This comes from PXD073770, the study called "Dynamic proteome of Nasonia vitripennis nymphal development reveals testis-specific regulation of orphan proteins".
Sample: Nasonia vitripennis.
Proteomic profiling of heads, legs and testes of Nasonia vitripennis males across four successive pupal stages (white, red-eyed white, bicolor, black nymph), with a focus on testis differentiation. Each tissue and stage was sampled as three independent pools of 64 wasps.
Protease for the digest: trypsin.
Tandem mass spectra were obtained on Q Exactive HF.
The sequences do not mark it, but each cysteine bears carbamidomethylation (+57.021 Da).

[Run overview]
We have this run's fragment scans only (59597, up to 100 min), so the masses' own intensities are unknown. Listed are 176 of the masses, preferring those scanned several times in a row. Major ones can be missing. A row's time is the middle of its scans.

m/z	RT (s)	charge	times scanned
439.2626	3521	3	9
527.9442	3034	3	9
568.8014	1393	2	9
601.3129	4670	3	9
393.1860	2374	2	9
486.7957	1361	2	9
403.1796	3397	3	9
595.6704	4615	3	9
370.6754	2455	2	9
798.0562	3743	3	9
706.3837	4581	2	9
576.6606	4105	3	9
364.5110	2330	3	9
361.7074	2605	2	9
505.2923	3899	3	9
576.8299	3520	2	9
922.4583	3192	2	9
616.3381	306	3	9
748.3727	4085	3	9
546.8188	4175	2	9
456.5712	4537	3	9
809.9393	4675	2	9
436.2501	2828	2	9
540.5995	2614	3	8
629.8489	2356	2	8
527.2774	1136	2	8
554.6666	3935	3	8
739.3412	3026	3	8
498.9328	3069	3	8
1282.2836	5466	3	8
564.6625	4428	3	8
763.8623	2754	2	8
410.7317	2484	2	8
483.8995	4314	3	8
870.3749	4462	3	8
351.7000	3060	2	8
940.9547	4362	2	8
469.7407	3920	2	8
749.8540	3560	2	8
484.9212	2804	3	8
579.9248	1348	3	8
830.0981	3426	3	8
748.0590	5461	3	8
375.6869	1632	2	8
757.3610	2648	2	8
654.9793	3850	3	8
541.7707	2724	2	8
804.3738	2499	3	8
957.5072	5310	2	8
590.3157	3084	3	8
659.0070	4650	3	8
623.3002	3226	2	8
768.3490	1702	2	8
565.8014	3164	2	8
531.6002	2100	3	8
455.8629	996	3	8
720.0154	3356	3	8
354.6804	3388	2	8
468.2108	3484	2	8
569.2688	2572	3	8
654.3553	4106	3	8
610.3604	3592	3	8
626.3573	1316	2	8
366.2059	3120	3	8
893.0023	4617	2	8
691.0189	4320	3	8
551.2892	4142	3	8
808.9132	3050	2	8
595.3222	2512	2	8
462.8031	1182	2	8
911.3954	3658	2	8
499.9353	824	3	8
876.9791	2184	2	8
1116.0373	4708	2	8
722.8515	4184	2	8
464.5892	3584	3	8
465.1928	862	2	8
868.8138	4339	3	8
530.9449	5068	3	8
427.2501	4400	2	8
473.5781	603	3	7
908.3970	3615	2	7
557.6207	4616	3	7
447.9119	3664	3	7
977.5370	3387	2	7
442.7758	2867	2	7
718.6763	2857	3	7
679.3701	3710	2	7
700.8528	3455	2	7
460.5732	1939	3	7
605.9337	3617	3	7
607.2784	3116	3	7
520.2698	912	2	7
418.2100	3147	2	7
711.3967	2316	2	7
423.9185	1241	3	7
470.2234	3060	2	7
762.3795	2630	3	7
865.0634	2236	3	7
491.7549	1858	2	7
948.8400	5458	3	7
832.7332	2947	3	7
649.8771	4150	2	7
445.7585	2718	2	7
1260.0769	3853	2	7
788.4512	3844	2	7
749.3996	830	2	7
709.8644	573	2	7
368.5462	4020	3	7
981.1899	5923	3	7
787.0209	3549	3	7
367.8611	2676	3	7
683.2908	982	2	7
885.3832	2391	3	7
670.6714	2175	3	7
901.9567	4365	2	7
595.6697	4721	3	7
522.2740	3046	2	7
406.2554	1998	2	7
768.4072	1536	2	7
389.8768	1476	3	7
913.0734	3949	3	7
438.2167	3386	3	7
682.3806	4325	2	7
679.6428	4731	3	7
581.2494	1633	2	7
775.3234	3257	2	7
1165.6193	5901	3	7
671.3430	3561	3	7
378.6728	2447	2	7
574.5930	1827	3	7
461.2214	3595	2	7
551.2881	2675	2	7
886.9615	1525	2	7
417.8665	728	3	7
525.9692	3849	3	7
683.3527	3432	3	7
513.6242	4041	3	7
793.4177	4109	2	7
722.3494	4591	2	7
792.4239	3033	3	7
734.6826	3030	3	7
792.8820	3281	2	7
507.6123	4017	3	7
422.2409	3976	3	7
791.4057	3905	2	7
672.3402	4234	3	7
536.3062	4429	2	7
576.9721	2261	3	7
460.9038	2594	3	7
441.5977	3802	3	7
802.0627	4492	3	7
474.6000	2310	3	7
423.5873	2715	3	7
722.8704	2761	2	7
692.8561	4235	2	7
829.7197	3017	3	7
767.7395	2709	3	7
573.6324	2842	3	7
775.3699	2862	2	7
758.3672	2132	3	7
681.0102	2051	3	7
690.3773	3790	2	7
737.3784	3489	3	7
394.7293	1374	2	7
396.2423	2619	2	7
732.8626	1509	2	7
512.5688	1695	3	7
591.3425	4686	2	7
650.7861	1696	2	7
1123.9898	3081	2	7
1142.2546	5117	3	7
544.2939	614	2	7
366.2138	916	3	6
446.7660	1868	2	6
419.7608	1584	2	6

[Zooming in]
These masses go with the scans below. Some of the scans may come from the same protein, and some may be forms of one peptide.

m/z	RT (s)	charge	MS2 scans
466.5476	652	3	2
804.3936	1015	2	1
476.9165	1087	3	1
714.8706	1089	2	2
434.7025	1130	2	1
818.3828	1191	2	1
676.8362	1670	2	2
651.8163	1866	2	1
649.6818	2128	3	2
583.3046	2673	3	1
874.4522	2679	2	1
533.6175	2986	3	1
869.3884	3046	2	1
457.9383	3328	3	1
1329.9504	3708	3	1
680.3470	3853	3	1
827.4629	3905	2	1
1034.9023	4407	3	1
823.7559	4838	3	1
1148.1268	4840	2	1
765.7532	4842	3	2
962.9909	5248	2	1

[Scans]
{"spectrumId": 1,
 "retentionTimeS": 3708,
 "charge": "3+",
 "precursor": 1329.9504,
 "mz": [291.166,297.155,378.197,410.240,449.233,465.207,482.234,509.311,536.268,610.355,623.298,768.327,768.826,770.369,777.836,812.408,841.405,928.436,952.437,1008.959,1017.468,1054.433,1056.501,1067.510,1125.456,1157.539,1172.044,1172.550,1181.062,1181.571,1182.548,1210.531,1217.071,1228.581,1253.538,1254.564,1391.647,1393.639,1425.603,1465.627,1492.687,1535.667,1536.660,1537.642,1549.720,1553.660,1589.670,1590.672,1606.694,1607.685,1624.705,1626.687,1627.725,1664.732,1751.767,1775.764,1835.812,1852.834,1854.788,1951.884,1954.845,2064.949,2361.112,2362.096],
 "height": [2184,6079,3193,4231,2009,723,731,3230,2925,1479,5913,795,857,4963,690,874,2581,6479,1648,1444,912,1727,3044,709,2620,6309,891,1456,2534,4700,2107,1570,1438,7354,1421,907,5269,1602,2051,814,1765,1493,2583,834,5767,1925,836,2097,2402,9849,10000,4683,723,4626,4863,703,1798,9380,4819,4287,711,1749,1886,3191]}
Sequence: QAGDKPPEEEEGSQAAPAQLVTSDGTYATQSAFSSASSGK at M+3 [0.98]
Annotated peaks: 291.166 is y3, 297.155 is int PAQ, 378.197 is y4, 410.240 is int PAQL, 449.233 is y5, 482.234 is b5-18, 509.311 is int PAQLV, 536.268 is y6, 610.355 is int PAQLVT, 623.298 is y7, 768.327 is b15-18^2, 768.826 is b15-17^2, 770.369 is y8, 841.405 is y9, 928.436 is y10, 952.437 is b9, 1008.959 is b20-17^2, 1017.468 is b20^2, 1056.501 is y11, 1157.539 is y12, 1172.044 is y24-18^2, 1172.550 is y24-17^2, 1181.062 is y24^2, 1181.571 is y24^2 iso1, 1210.531 is b11, 1228.581 is y13, 1391.647 is y14, 1492.687 is y15, 1535.667 is b15-18, 1536.660 is b15-17, 1549.720 is y16, 1553.660 is b15, 1606.694 is b16-18, 1607.685 is b16-17, 1624.705 is b16, 1664.732 is y17, 1751.767 is y18, 1775.764 is b18-17, 1835.812 is y19-17, 1852.834 is y19, 1951.884 is y20, 2064.949 is y21, 2361.112 is y24, 2362.096 is y24 iso1

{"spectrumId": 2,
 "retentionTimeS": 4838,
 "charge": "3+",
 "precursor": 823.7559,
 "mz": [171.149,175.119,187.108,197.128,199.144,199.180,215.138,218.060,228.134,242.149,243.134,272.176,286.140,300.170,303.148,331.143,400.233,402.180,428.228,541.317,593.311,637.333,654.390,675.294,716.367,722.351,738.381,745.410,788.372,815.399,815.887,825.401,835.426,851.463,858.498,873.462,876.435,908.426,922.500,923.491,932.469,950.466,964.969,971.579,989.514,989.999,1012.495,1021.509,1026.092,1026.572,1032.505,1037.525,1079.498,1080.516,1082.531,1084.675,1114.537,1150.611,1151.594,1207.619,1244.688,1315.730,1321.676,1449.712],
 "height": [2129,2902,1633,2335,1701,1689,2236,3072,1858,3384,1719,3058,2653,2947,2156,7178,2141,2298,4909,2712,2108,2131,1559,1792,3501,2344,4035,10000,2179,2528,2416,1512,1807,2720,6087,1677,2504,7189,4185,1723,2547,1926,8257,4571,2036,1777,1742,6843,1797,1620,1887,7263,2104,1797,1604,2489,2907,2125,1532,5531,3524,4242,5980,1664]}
Sequence: GALWILGEYATSKEDIETVM[Oxidation]AR [0.90]
Annotated peaks: 175.119 is y1, 242.149 is b3, 400.233 is a4, 428.228 is b4, 541.317 is b5, 593.311 is y5, 654.390 is b6, 722.351 is y6, 815.399 is y14^2, 835.426 is y7, 908.426 is y16^2, 932.469 is y8-18, 950.466 is y8, 964.969 is y17^2, 989.514 is y18-64^2, 1012.495 is y18-18^2, 1021.509 is y18^2, 1079.498 is y9, 1114.537 is y19^2, 1207.619 is y10, 1449.712 is y13-17

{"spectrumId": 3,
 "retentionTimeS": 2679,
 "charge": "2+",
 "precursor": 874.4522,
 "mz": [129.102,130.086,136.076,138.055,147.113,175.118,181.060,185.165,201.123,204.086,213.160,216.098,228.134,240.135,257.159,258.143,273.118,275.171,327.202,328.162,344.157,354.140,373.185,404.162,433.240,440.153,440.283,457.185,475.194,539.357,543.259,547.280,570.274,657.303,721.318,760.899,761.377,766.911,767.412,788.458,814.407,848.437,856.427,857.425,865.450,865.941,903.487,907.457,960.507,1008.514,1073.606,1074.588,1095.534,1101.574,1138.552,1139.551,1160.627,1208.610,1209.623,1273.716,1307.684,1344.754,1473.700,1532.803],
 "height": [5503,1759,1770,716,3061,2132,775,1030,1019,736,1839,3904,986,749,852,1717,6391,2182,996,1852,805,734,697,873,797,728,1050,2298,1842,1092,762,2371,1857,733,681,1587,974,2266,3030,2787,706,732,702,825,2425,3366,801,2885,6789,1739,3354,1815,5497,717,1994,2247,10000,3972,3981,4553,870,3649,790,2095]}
Sequence: SQGMALSLGDKINSAQK [0.99]
Annotated peaks: 129.102 is y1-18, 130.086 is y1-17, 147.113 is y1, 201.123 is int LS, 216.098 is b2, 228.134 is int IN, 257.159 is y2-18, 258.143 is y2-17, 273.118 is b3, 275.171 is y2, 404.162 is b4, 433.240 is y4, 457.185 is b5-18, 475.194 is b5, 547.280 is y5, 570.274 is b6-18, 657.303 is b7-18, 766.911 is y15^2, 767.412 is y15^2 iso1, 788.458 is y7, 865.450 is precursor-18^2, 865.941 is precursor-17^2, 903.487 is y8, 960.507 is y9, 1073.606 is y10, 1160.627 is y11, 1273.716 is y12, 1344.754 is y13, 1532.803 is y15

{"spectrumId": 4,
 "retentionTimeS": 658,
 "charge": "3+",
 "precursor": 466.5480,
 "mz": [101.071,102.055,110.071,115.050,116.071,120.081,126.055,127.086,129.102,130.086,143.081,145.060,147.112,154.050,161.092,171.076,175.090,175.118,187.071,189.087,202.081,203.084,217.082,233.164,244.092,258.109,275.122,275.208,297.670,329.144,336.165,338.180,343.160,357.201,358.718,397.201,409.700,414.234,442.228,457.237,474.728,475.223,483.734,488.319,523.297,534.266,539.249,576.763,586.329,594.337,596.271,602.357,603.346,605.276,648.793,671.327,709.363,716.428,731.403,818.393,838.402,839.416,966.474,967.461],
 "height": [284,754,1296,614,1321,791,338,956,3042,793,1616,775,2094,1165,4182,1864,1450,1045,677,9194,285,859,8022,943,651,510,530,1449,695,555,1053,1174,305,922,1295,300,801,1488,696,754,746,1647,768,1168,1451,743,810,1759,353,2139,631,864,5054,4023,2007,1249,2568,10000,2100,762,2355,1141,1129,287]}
Sequence: TSGGEQEDAGKYR [0.99]
Annotated peaks: 101.071 is Q immonium, 102.055 is E immonium, 161.092 is a2, 171.076 is b2-18, 175.118 is y1, 189.087 is b2, 202.081 is int SGG, 244.092 is int GGE, 297.670 is y5^2, 338.180 is y2, 474.728 is y8-18^2, 475.223 is y8-17^2, 483.734 is y8^2, 523.297 is y4, 539.249 is y9-18^2, 576.763 is y10^2, 594.337 is y5, 596.271 is y11-18^2, 605.276 is y11^2, 648.793 is y12^2, 709.363 is y6, 838.402 is y7

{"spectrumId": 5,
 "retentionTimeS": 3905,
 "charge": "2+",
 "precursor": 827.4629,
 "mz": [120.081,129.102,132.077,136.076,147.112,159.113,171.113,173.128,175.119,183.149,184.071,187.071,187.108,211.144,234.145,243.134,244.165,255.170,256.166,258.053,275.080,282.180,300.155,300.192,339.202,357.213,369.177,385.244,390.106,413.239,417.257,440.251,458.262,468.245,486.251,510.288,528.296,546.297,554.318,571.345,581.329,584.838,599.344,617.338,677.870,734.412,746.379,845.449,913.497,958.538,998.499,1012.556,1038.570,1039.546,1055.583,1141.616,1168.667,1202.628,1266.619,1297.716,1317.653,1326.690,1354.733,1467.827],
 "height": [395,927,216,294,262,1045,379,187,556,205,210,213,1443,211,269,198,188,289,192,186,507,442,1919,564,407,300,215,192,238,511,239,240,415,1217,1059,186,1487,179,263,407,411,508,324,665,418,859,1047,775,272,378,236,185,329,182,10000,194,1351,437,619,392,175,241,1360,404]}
Sequence: SVLGELPLVEAENKR [0.99]
Annotated peaks: 159.113 is a2, 171.113 is int LG, 175.119 is y1, 183.149 is int LP-28, 187.071 is int GE, 187.108 is b2, 211.144 is int LP, 243.134 is int EL, 282.180 is b3-18, 300.155 is int LGE, 300.192 is b3, 339.202 is b4-18, 357.213 is b4, 413.239 is int LGEL, 417.257 is y3, 458.262 is a5, 468.245 is b5-18, 486.251 is b5, 528.296 is y9^2, 546.297 is y4, 571.345 is a6, 581.329 is b6-18, 584.838 is y10^2, 599.344 is b6, 617.338 is y5, 677.870 is y12^2, 734.412 is y13^2, 746.379 is y6, 845.449 is y7, 958.538 is y8, 1055.583 is y9, 1168.667 is y10, 1297.716 is y11, 1354.733 is y12, 1467.827 is y13

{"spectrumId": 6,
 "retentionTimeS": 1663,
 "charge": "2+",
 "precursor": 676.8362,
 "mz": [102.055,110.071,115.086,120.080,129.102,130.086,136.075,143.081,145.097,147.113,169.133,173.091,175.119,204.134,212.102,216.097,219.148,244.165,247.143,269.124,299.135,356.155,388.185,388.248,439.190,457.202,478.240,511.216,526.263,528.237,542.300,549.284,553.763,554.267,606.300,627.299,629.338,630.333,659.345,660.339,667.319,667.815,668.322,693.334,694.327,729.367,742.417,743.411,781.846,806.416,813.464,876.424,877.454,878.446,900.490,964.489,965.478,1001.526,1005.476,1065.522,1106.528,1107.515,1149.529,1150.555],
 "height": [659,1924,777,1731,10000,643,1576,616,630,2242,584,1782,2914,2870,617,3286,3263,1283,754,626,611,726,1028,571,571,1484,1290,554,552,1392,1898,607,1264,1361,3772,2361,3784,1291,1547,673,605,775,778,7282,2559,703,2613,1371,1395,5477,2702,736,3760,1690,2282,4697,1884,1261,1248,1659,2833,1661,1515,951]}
Sequence: VFTEGCRDALGK [0.95]
Annotated peaks: 102.055 is E immonium, 120.080 is F immonium, 129.102 is y1-18, 130.086 is y1-17, 147.113 is y1, 204.134 is y2, 219.148 is a2, 247.143 is b2, 553.763 is y10^2, 554.267 is y10^2 iso1, 627.299 is y11^2, 668.322 is precursor-17^2, 876.424 is y8, 1005.476 is y9, 1106.528 is y10, 1149.529 is b10
Another precursor seems to contribute: ATNTSALSGAGVM[Oxidation]R (2+, m/z 676.34): 173.091 is b2, 175.119 is y1, 388.185 is b4, 478.240 is y4, 549.284 is y5, 606.300 is y6, 693.334 is y7, 806.416 is y8, 877.454 is y9, 964.489 is y10

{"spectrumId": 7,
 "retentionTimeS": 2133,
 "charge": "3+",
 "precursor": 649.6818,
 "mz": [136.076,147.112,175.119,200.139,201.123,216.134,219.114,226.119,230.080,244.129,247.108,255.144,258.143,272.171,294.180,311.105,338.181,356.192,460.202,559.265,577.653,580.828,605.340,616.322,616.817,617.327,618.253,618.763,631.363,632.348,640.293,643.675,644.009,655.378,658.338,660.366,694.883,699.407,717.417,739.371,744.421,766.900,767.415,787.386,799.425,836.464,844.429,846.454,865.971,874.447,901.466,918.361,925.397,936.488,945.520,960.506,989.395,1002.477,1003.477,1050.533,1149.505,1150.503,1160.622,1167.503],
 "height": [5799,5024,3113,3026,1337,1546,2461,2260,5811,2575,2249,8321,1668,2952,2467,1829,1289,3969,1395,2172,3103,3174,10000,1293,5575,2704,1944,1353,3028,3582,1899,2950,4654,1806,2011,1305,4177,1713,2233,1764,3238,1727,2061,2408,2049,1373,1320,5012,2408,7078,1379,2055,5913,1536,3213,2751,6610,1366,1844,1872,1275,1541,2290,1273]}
Relative to scan 3, the neutral mass is about 199.13 Da heavier. The peaks in common include scan 3's y1, y9, y11 and y15^2.
Sequence: AKSQGMALSLGDKINSAQK [0.90]
Annotated peaks: 147.112 is y1, 200.139 is b2, 258.143 is y2-17, 643.675 is precursor-18^3, 644.009 is precursor-17^3, 660.366 is y6, 766.900 is y15^2, 874.447 is b9, 960.506 is y9, 1160.622 is y11

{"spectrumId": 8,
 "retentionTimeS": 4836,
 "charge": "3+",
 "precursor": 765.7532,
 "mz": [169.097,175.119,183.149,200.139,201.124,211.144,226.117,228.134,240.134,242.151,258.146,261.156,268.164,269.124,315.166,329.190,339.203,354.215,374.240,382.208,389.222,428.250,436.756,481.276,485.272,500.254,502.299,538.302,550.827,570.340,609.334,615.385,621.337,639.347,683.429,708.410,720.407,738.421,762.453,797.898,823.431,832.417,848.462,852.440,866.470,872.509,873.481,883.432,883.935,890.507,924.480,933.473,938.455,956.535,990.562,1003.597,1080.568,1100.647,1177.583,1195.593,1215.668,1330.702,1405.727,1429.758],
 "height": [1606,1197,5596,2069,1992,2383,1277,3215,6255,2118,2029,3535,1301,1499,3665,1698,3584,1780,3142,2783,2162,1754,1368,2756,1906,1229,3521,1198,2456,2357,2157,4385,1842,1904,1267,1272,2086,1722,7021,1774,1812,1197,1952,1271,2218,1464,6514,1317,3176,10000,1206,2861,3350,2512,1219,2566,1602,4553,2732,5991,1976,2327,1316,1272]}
Sequence: EKPGNIVQVDDPIQFLQLNK [0.99]
Annotated peaks: 169.097 is b3-18^2, 183.149 is int PI-28, 200.139 is int NI-28, 211.144 is int PI, 228.134 is int NI, 240.134 is b2-18, 242.151 is int IQ, 258.146 is b2, 261.156 is y2, 269.124 is int PGN, 339.203 is int PIQ, 374.240 is y3, 382.208 is int PGNI, 389.222 is int IQF, 481.276 is int PGNIV, 485.272 is y4-17, 502.299 is y4, 550.827 is y9^2, 609.334 is int PGNIVQ, 615.385 is y5, 621.337 is b6-18, 639.347 is b6, 720.407 is b7-18, 738.421 is b7, 762.453 is y6, 832.417 is b15-17^2, 848.462 is b8-18, 866.470 is b8, 873.481 is y7-17, 890.507 is y7, 1003.597 is y8, 1080.568 is b10, 1100.647 is y9, 1177.583 is b11-18, 1195.593 is b11, 1215.668 is y10, 1330.702 is y11, 1405.727 is b13, 1429.758 is y12

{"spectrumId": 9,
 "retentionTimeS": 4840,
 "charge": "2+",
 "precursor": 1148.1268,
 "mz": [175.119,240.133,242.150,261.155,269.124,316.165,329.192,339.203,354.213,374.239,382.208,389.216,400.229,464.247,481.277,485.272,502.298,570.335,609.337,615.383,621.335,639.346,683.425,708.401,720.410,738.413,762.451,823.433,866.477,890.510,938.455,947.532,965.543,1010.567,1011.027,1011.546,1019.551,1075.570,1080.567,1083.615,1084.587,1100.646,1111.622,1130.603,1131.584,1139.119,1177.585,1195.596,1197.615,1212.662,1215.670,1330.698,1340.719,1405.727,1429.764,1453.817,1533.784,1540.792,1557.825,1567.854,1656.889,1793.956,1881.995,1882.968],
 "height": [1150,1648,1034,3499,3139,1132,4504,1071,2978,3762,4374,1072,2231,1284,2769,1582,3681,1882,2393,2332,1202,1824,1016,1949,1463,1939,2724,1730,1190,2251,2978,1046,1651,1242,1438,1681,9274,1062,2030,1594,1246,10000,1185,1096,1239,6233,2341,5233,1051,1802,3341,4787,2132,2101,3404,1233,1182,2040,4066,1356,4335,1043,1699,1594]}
Same neutral mass as scan 8, at another charge and at about the same time. Recurring here: scan 8's y4, y5, y6, y7, y9, y10, y11 and y12.
Sequence: EKPGNIVQVDDPIQFLQLNK [0.99]
Annotated peaks: 240.133 is b2-18, 242.150 is int IQ, 261.155 is y2, 269.124 is int PGN, 339.203 is int PIQ, 374.239 is y3, 382.208 is int PGNI, 389.216 is int IQF, 481.277 is int PGNIV, 485.272 is y4-17, 502.298 is y4, 609.337 is int PGNIVQ, 615.383 is y5, 621.335 is b6-18, 639.346 is b6, 720.410 is b7-18, 738.413 is b7, 762.451 is y6, 866.477 is b8, 890.510 is y7, 947.532 is b9-18, 965.543 is b9, 1019.551 is y18^2, 1080.567 is b10, 1100.646 is y9, 1139.119 is precursor-18^2, 1177.585 is b11-18, 1195.596 is b11, 1215.670 is y10, 1330.698 is y11, 1405.727 is b13, 1429.764 is y12, 1533.784 is b14, 1540.792 is y13-17, 1557.825 is y13, 1656.889 is y14, 1793.956 is b16

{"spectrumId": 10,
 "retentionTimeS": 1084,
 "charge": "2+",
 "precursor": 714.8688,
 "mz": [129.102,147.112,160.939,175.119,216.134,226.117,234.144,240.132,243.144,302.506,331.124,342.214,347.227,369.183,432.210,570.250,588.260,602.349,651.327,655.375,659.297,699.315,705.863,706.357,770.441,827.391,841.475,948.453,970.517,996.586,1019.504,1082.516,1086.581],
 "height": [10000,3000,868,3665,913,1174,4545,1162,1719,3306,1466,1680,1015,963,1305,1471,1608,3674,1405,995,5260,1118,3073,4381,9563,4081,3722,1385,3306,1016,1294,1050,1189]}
Sequence: SGGEKEAPAPSALSK [0.99]
Annotated peaks: 129.102 is y1-18, 147.112 is y1, 216.134 is y2-18, 234.144 is y2, 240.132 is int APA, 331.124 is b4, 347.227 is y3, 570.250 is b6-18, 588.260 is b6, 602.349 is y6, 655.375 is y7-18, 659.297 is b7, 705.863 is precursor-18^2, 706.357 is precursor-17^2, 770.441 is y8, 827.391 is b9, 841.475 is y9, 970.517 is y10, 1082.516 is b12

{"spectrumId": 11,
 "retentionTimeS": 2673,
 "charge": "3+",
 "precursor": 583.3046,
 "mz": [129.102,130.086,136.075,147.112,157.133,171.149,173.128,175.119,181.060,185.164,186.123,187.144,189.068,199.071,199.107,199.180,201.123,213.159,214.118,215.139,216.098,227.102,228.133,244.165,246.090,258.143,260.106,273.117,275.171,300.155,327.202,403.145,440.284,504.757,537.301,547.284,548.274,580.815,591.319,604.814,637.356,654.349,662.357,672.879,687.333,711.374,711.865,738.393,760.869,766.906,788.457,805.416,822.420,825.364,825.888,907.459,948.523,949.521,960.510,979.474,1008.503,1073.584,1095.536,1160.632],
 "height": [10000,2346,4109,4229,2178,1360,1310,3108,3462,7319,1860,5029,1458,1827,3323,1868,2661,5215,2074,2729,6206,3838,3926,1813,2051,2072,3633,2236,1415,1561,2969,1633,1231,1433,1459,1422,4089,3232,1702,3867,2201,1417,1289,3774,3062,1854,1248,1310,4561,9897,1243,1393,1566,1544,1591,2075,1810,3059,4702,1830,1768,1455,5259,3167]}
Same neutral mass as scan 3, in a different charge state and at about the same time. Recurring here: scan 3's y1, y2, y5, y7, y9, y10, y11 and y15^2.
Sequence: SQGMALSLGDKINSAQK [0.99]
Annotated peaks: 129.102 is y1-18, 130.086 is y1-17, 147.112 is y1, 199.071 is b2-17, 216.098 is b2, 258.143 is y2-17, 260.106 is int GMA, 273.117 is b3, 275.171 is y2, 537.301 is y10^2, 547.284 is y5, 580.815 is y11^2, 637.356 is y12^2, 672.879 is y13^2, 738.393 is y14^2, 766.906 is y15^2, 788.457 is y7, 822.420 is y16-17^2, 960.510 is y9, 1073.584 is y10, 1160.632 is y11

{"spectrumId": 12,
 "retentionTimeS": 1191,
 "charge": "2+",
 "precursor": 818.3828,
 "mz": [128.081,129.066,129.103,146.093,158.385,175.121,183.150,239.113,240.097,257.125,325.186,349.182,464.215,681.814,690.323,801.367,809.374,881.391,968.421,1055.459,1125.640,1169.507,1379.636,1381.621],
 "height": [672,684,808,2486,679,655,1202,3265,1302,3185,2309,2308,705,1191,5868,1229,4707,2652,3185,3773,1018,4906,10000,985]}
Sequence: QQPLNSSGSSSVDSSR [0.99]
Annotated peaks: 175.121 is y1, 239.113 is b2-18, 240.097 is b2-17, 257.125 is b2, 325.186 is int PLN, 349.182 is y3, 464.215 is y4, 681.814 is y14-17^2, 690.323 is y14^2, 809.374 is precursor-18^2, 881.391 is y9, 968.421 is y10, 1055.459 is y11, 1169.507 is y12, 1379.636 is y14

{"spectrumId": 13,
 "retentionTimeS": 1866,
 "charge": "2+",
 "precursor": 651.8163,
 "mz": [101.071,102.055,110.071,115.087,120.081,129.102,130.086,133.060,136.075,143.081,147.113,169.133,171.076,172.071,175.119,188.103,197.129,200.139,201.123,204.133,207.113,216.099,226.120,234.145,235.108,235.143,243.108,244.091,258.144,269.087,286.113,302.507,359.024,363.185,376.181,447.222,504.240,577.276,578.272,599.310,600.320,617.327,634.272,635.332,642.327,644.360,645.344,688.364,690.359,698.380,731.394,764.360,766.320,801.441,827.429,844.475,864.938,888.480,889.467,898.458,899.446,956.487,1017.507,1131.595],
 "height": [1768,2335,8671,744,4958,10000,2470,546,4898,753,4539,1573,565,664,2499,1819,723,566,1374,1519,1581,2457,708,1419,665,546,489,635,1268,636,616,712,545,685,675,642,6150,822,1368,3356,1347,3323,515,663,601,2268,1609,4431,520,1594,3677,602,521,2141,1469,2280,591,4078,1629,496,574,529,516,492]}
Sequence: GNNESLAIGAGDGK [0.99]
Annotated peaks: 102.055 is E immonium, 129.102 is y1-18, 130.086 is y1-17, 147.113 is y1, 172.071 is b2, 204.133 is y2, 244.091 is int AGD, 269.087 is b3-17, 286.113 is b3, 376.181 is y4, 447.222 is y5, 504.240 is y6, 599.310 is y7-18, 617.327 is y7, 688.364 is y8, 801.441 is y9, 888.480 is y10, 1017.507 is y11
Another precursor seems to contribute: NTNQLSPAIESK (2+, m/z 651.34): 216.099 is b2, 234.145 is y2, 363.185 is y3, 644.360 is y6, 731.394 is y7, 844.475 is y8

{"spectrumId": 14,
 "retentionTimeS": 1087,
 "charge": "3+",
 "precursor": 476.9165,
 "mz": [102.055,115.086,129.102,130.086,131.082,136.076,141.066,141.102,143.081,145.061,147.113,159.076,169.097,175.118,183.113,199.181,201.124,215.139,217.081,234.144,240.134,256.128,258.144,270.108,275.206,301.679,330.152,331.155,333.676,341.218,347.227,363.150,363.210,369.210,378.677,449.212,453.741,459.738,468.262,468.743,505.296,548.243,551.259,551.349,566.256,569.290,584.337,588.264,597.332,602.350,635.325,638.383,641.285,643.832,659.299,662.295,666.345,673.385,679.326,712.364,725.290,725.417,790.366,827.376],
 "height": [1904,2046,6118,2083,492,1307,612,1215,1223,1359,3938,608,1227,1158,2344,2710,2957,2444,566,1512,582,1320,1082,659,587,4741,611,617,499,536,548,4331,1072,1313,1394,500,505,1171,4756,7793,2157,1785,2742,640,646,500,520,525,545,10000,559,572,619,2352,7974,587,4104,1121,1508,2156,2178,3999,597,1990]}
The same neutral mass as scan 10, at another charge and at about the same time. The peaks in common include scan 10's b6, b7, y1, y2, y3 and y6.
Sequence: SGGEKEAPAPSALSK [0.99]
Annotated peaks: 102.055 is E immonium, 129.102 is y1-18, 130.086 is y1-17, 145.061 is b2, 147.113 is y1, 201.124 is y4-17^2, 234.144 is y2, 240.134 is int APA, 256.128 is int APS, 301.679 is y6^2, 330.152 is b7^2, 347.227 is y3, 369.210 is int PSAL, 378.677 is b8^2, 505.296 is y5, 584.337 is y6-18, 588.264 is b6, 602.350 is y6, 641.285 is b7-18, 659.299 is b7, 673.385 is y7

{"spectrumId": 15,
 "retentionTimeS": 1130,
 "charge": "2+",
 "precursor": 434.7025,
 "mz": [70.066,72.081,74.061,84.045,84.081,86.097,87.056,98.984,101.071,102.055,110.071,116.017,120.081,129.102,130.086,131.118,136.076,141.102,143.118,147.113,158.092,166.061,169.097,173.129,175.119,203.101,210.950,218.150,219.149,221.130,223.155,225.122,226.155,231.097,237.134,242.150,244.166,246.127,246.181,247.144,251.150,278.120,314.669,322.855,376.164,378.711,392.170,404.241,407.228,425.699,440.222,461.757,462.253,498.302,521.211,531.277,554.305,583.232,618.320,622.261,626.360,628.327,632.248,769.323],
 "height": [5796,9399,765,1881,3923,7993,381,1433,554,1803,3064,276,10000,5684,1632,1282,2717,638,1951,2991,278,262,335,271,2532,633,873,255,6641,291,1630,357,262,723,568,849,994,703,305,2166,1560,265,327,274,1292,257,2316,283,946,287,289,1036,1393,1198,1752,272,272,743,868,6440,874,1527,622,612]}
Relative to scan 6, the neutral mass is about 484.27 Da lighter. Shared peaks include that scan's b2. Moved by the same mass: scan 6's y9 to 521.211 (y4 here), y10 to 622.261 (y5 here).
Sequence: VFTEGCR [0.99]
Annotated peaks: 72.081 is V immonium, 74.061 is T immonium, 84.045 is E-18 immonium, 102.055 is E immonium, 120.081 is F immonium, 158.092 is y1-17, 175.119 is y1, 219.149 is a2, 247.144 is b2, 376.164 is y6-18^2, 392.170 is y3, 425.699 is precursor-18^2, 521.211 is y4, 622.261 is y5, 769.323 is y6

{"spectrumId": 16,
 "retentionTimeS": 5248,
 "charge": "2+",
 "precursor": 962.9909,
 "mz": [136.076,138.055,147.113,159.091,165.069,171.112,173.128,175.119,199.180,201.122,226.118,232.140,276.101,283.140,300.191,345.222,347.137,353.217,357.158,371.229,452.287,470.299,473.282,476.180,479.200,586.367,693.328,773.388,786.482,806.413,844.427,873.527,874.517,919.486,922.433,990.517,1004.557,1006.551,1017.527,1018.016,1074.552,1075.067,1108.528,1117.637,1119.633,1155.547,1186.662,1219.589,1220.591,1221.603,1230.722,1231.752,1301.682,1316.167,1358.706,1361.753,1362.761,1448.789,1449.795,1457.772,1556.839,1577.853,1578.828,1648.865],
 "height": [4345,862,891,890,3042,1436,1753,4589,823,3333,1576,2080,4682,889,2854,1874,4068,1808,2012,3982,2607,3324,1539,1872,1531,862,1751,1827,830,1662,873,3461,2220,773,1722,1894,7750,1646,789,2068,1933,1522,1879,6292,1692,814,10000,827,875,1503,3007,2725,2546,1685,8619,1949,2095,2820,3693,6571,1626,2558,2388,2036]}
Sequence: M[Oxidation]QAESMLIMSSLLQLGR at M+1 [0.99]
Annotated peaks: 175.119 is y1, 232.140 is y2, 276.101 is b2, 283.140 is b3-64, 345.222 is y3, 347.137 is b3, 473.282 is y4, 476.180 is b4, 586.367 is y5, 786.482 is y7, 1004.557 is y9, 1117.637 is y10, 1230.722 is y11, 1361.753 is y12, 1362.761 is y12 iso1, 1448.789 is y13, 1449.795 is y13 iso1, 1577.853 is y14, 1648.865 is y15

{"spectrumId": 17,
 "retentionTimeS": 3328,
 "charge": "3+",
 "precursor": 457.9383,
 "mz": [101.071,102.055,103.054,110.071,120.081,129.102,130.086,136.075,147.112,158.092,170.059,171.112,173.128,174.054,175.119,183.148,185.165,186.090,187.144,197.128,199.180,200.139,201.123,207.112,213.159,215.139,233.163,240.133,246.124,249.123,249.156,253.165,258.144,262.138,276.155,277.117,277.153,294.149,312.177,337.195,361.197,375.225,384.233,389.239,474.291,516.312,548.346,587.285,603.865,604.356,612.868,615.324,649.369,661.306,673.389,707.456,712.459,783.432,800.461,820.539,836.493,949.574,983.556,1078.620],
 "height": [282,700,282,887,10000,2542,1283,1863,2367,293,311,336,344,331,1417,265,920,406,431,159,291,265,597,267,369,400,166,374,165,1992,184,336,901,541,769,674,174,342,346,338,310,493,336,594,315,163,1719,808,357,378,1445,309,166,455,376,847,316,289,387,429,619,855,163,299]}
Sequence: FENLRPLIIEK [0.99]
Annotated peaks: 102.055 is E immonium, 120.081 is F immonium, 129.102 is y1-18, 130.086 is y1-17, 147.112 is y1, 249.123 is a2, 258.144 is y2-18, 276.155 is y2, 277.117 is b2, 384.233 is int NLR, 389.239 is y3, 548.346 is y9^2, 603.865 is y10-18^2, 612.868 is y10^2, 712.459 is y6, 983.556 is b8

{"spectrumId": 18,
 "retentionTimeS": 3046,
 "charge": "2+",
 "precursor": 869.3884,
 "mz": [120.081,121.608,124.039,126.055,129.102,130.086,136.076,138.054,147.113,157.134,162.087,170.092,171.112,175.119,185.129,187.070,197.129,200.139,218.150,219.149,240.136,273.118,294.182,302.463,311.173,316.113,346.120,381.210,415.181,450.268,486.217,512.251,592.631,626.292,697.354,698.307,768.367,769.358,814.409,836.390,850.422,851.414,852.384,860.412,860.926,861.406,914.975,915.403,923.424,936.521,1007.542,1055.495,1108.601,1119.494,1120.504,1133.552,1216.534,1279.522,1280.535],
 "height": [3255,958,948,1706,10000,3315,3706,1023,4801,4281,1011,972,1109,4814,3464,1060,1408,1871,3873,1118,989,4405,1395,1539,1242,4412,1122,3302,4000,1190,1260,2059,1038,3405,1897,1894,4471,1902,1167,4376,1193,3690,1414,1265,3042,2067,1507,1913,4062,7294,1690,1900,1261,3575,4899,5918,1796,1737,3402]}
Sequence: ALSGQCGFM[Oxidation]AANMYAK at M+2 [0.99]
Annotated peaks: 120.081 is F immonium, 129.102 is y1-18, 130.086 is y1-17, 136.076 is Y immonium, 147.113 is y1, 157.134 is a2, 185.129 is b2, 200.139 is y2-18, 218.150 is y2, 273.118 is int SGQ, 311.173 is b4-18, 381.210 is y3, 512.251 is y4, 626.292 is y5, 768.367 is y7, 915.403 is y8, 1055.495 is y10-64, 1119.494 is y10, 1120.504 is y10 iso1, 1279.522 is y11, 1280.535 is y11 iso1

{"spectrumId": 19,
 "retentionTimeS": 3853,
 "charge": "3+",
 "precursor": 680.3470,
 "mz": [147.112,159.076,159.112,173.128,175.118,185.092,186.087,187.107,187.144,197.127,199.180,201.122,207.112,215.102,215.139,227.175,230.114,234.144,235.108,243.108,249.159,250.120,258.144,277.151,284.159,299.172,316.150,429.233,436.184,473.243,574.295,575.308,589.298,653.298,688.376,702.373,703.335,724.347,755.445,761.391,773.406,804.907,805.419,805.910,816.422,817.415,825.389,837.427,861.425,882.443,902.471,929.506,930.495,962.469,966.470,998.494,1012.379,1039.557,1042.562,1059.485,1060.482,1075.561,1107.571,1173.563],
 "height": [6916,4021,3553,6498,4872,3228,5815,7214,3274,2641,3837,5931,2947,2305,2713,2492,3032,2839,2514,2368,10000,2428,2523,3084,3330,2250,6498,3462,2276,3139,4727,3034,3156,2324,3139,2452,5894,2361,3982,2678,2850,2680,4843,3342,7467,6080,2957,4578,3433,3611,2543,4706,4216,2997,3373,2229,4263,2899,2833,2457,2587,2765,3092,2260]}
Sequence: DTLTSVAARFDTTPSELSK [0.90]
Annotated peaks: 147.112 is y1, 234.144 is y2, 589.298 is b11^2, 761.391 is y7, 804.907 is y15^2

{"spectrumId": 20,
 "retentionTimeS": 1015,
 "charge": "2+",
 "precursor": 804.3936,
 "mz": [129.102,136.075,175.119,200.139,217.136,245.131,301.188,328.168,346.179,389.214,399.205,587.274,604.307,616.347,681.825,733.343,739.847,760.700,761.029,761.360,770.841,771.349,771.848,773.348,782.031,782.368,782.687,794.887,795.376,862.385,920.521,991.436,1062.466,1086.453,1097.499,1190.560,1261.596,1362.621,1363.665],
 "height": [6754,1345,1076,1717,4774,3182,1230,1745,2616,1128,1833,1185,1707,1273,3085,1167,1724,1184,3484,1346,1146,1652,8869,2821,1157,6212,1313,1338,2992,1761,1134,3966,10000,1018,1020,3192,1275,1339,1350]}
Sequence: MLTAKAEEESQNQK at M+1 [0.99]
Annotated peaks: 129.102 is y1-18, 200.139 is int AK, 217.136 is a2, 245.131 is b2, 301.188 is int TAK, 328.168 is b3-18, 346.179 is b3, 389.214 is y3, 399.205 is b4-18, 587.274 is y5-17, 604.307 is y5, 616.347 is b6, 681.825 is y12^2, 733.343 is y6, 794.887 is precursor-18^2, 795.376 is precursor-17^2, 862.385 is y7, 991.436 is y8, 1062.466 is y9, 1190.560 is y10, 1261.596 is y11

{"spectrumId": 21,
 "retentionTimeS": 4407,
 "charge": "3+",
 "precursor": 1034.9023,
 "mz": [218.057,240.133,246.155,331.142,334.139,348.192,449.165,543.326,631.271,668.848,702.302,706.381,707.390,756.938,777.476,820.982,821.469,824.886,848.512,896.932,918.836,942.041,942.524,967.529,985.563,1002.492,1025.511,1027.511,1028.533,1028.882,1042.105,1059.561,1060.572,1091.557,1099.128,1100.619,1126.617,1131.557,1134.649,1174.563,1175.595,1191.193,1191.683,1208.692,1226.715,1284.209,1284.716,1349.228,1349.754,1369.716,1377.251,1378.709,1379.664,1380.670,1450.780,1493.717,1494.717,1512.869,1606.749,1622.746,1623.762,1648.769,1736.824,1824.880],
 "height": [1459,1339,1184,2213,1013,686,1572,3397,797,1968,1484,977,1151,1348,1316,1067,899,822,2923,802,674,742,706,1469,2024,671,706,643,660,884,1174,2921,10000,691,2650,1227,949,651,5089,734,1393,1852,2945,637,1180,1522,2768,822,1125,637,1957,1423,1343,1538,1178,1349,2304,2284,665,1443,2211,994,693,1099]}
Sequence: SIFGEDALANLSIEKPLNKPDAPVVGHIR at M+2 [0.99]
Annotated peaks: 334.139 is int FGE, 348.192 is b3, 449.165 is int FGED, 631.271 is b6-18, 702.302 is b7-18, 756.938 is y14^2, 777.476 is y7, 820.982 is y15^2, 848.512 is y8, 942.041 is y17^2, 967.529 is y27^3, 985.563 is y18^2, 1042.105 is y19^2, 1060.572 is y10, 1099.128 is y20^2, 1131.557 is b11, 1134.649 is y21^2, 1191.193 is y22^2, 1226.715 is y23^2, 1284.209 is y24^2, 1284.716 is y12-18, 1377.251 is y26^2, 1450.780 is y27^2, 1512.869 is y14

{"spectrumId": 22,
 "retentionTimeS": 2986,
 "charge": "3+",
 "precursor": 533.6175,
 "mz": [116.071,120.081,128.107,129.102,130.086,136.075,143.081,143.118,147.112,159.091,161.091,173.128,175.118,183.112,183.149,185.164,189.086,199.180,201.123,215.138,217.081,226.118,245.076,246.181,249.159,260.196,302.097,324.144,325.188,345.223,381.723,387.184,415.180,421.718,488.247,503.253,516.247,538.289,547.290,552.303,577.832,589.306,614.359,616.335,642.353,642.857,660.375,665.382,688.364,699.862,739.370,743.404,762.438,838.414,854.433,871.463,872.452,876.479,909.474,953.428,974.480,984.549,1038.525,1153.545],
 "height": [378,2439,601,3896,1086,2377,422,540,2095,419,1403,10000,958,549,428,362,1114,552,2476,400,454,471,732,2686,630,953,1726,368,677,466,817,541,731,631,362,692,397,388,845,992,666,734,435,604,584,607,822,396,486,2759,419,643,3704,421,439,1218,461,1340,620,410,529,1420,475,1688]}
Sequence: SIDEGLLQERPDVK [0.99]
Annotated peaks: 129.102 is y1-18, 130.086 is y1-17, 147.112 is y1, 173.128 is a2, 183.112 is b2-18, 201.123 is b2, 246.181 is y2, 302.097 is int DEG, 415.180 is int IDEG, 577.832 is y10^2, 614.359 is y5, 642.353 is y11^2, 642.857 is y11^2 iso1, 699.862 is y12^2, 743.404 is y6, 854.433 is y7-17, 871.463 is y7, 984.549 is y8
Another precursor seems to contribute: TSNPLYELK (2+, m/z 532.79): 189.086 is b2, 260.196 is y2, 552.303 is y4, 665.382 is y5, 762.438 is y6, 876.479 is y7

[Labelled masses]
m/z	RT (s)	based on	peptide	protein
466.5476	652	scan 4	TSGGEQEDAGKYR	Coatomer subunit beta (A0A7M7GBU4)
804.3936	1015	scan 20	MLTAKAEEESQNQK at M+1	Coatomer subunit beta (A0A7M7GBU4)
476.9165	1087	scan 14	SGGEKEAPAPSALSK	Coatomer subunit beta (A0A7M7GBU4)
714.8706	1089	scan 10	SGGEKEAPAPSALSK	Coatomer subunit beta (A0A7M7GBU4)
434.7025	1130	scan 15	VFTEGCR	Coatomer subunit beta (A0A7M7GBU4)
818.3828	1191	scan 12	QQPLNSSGSSSVDSSR	Oxidation resistance protein 1 (A0A7M7M1R0)
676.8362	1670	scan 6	VFTEGCRDALGK	Coatomer subunit beta (A0A7M7GBU4)
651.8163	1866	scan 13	GNNESLAIGAGDGK	Oxidation resistance protein 1 (A0A7M7M1R0)
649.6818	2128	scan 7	AKSQGMALSLGDKINSAQK	Coatomer subunit beta (A0A7M7GBU4)
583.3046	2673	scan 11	SQGMALSLGDKINSAQK	Coatomer subunit beta (A0A7M7GBU4)
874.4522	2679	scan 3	SQGMALSLGDKINSAQK	Coatomer subunit beta (A0A7M7GBU4)
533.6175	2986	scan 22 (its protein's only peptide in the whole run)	SIDEGLLQERPDVK	Uncharacterized protein (A0A7M7Q531) (rests on one peptide)
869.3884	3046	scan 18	ALSGQCGFM[Oxidation]AANMYAK at M+2	Coatomer subunit beta (A0A7M7GBU4)
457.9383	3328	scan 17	FENLRPLIIEK	Coatomer subunit beta (A0A7M7GBU4)
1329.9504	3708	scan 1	QAGDKPPEEEEGSQAAPAQLVTSDGTYATQSAFSSASSGK at M+3	Coatomer subunit beta (A0A7M7GBU4)
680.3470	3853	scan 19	DTLTSVAARFDTTPSELSK	Oxidation resistance protein 1 (A0A7M7M1R0)
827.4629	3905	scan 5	SVLGELPLVEAENKR	Coatomer subunit beta (A0A7M7GBU4)
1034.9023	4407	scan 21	SIFGEDALANLSIEKPLNKPDAPVVGHIR at M+2	Coatomer subunit beta (A0A7M7GBU4)
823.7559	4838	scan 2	GALWILGEYATSKEDIETVM[Oxidation]AR	Coatomer subunit beta (A0A7M7GBU4)
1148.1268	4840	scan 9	EKPGNIVQVDDPIQFLQLNK	Coatomer subunit beta (A0A7M7GBU4)
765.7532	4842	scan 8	EKPGNIVQVDDPIQFLQLNK	Coatomer subunit beta (A0A7M7GBU4)
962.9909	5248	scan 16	M[Oxidation]QAESMLIMSSLLQLGR at M+1	Coatomer subunit beta (A0A7M7GBU4)

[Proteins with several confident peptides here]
- Scans 1, 2, 3, 4, 5, 6, 7, 8, 9, 10, 11, 14, 15, 16, 17, 18, 20 and 21: 15 peptides of Coatomer subunit beta (100114081, A0A7M7GBU4). These scans cover residues 368-380, 431-441, 457-478, 481-535, 582-598, 631-656, 659-678, 702-716, 884-928 and 931-949 of its 959 residues.
- Scans 12, 13 and 19: 3 peptides of Oxidation resistance protein 1 (A0A7M7M1R0). These scans cover residues 309-327, 894-909 and 1240-1253 of its 1295 residues.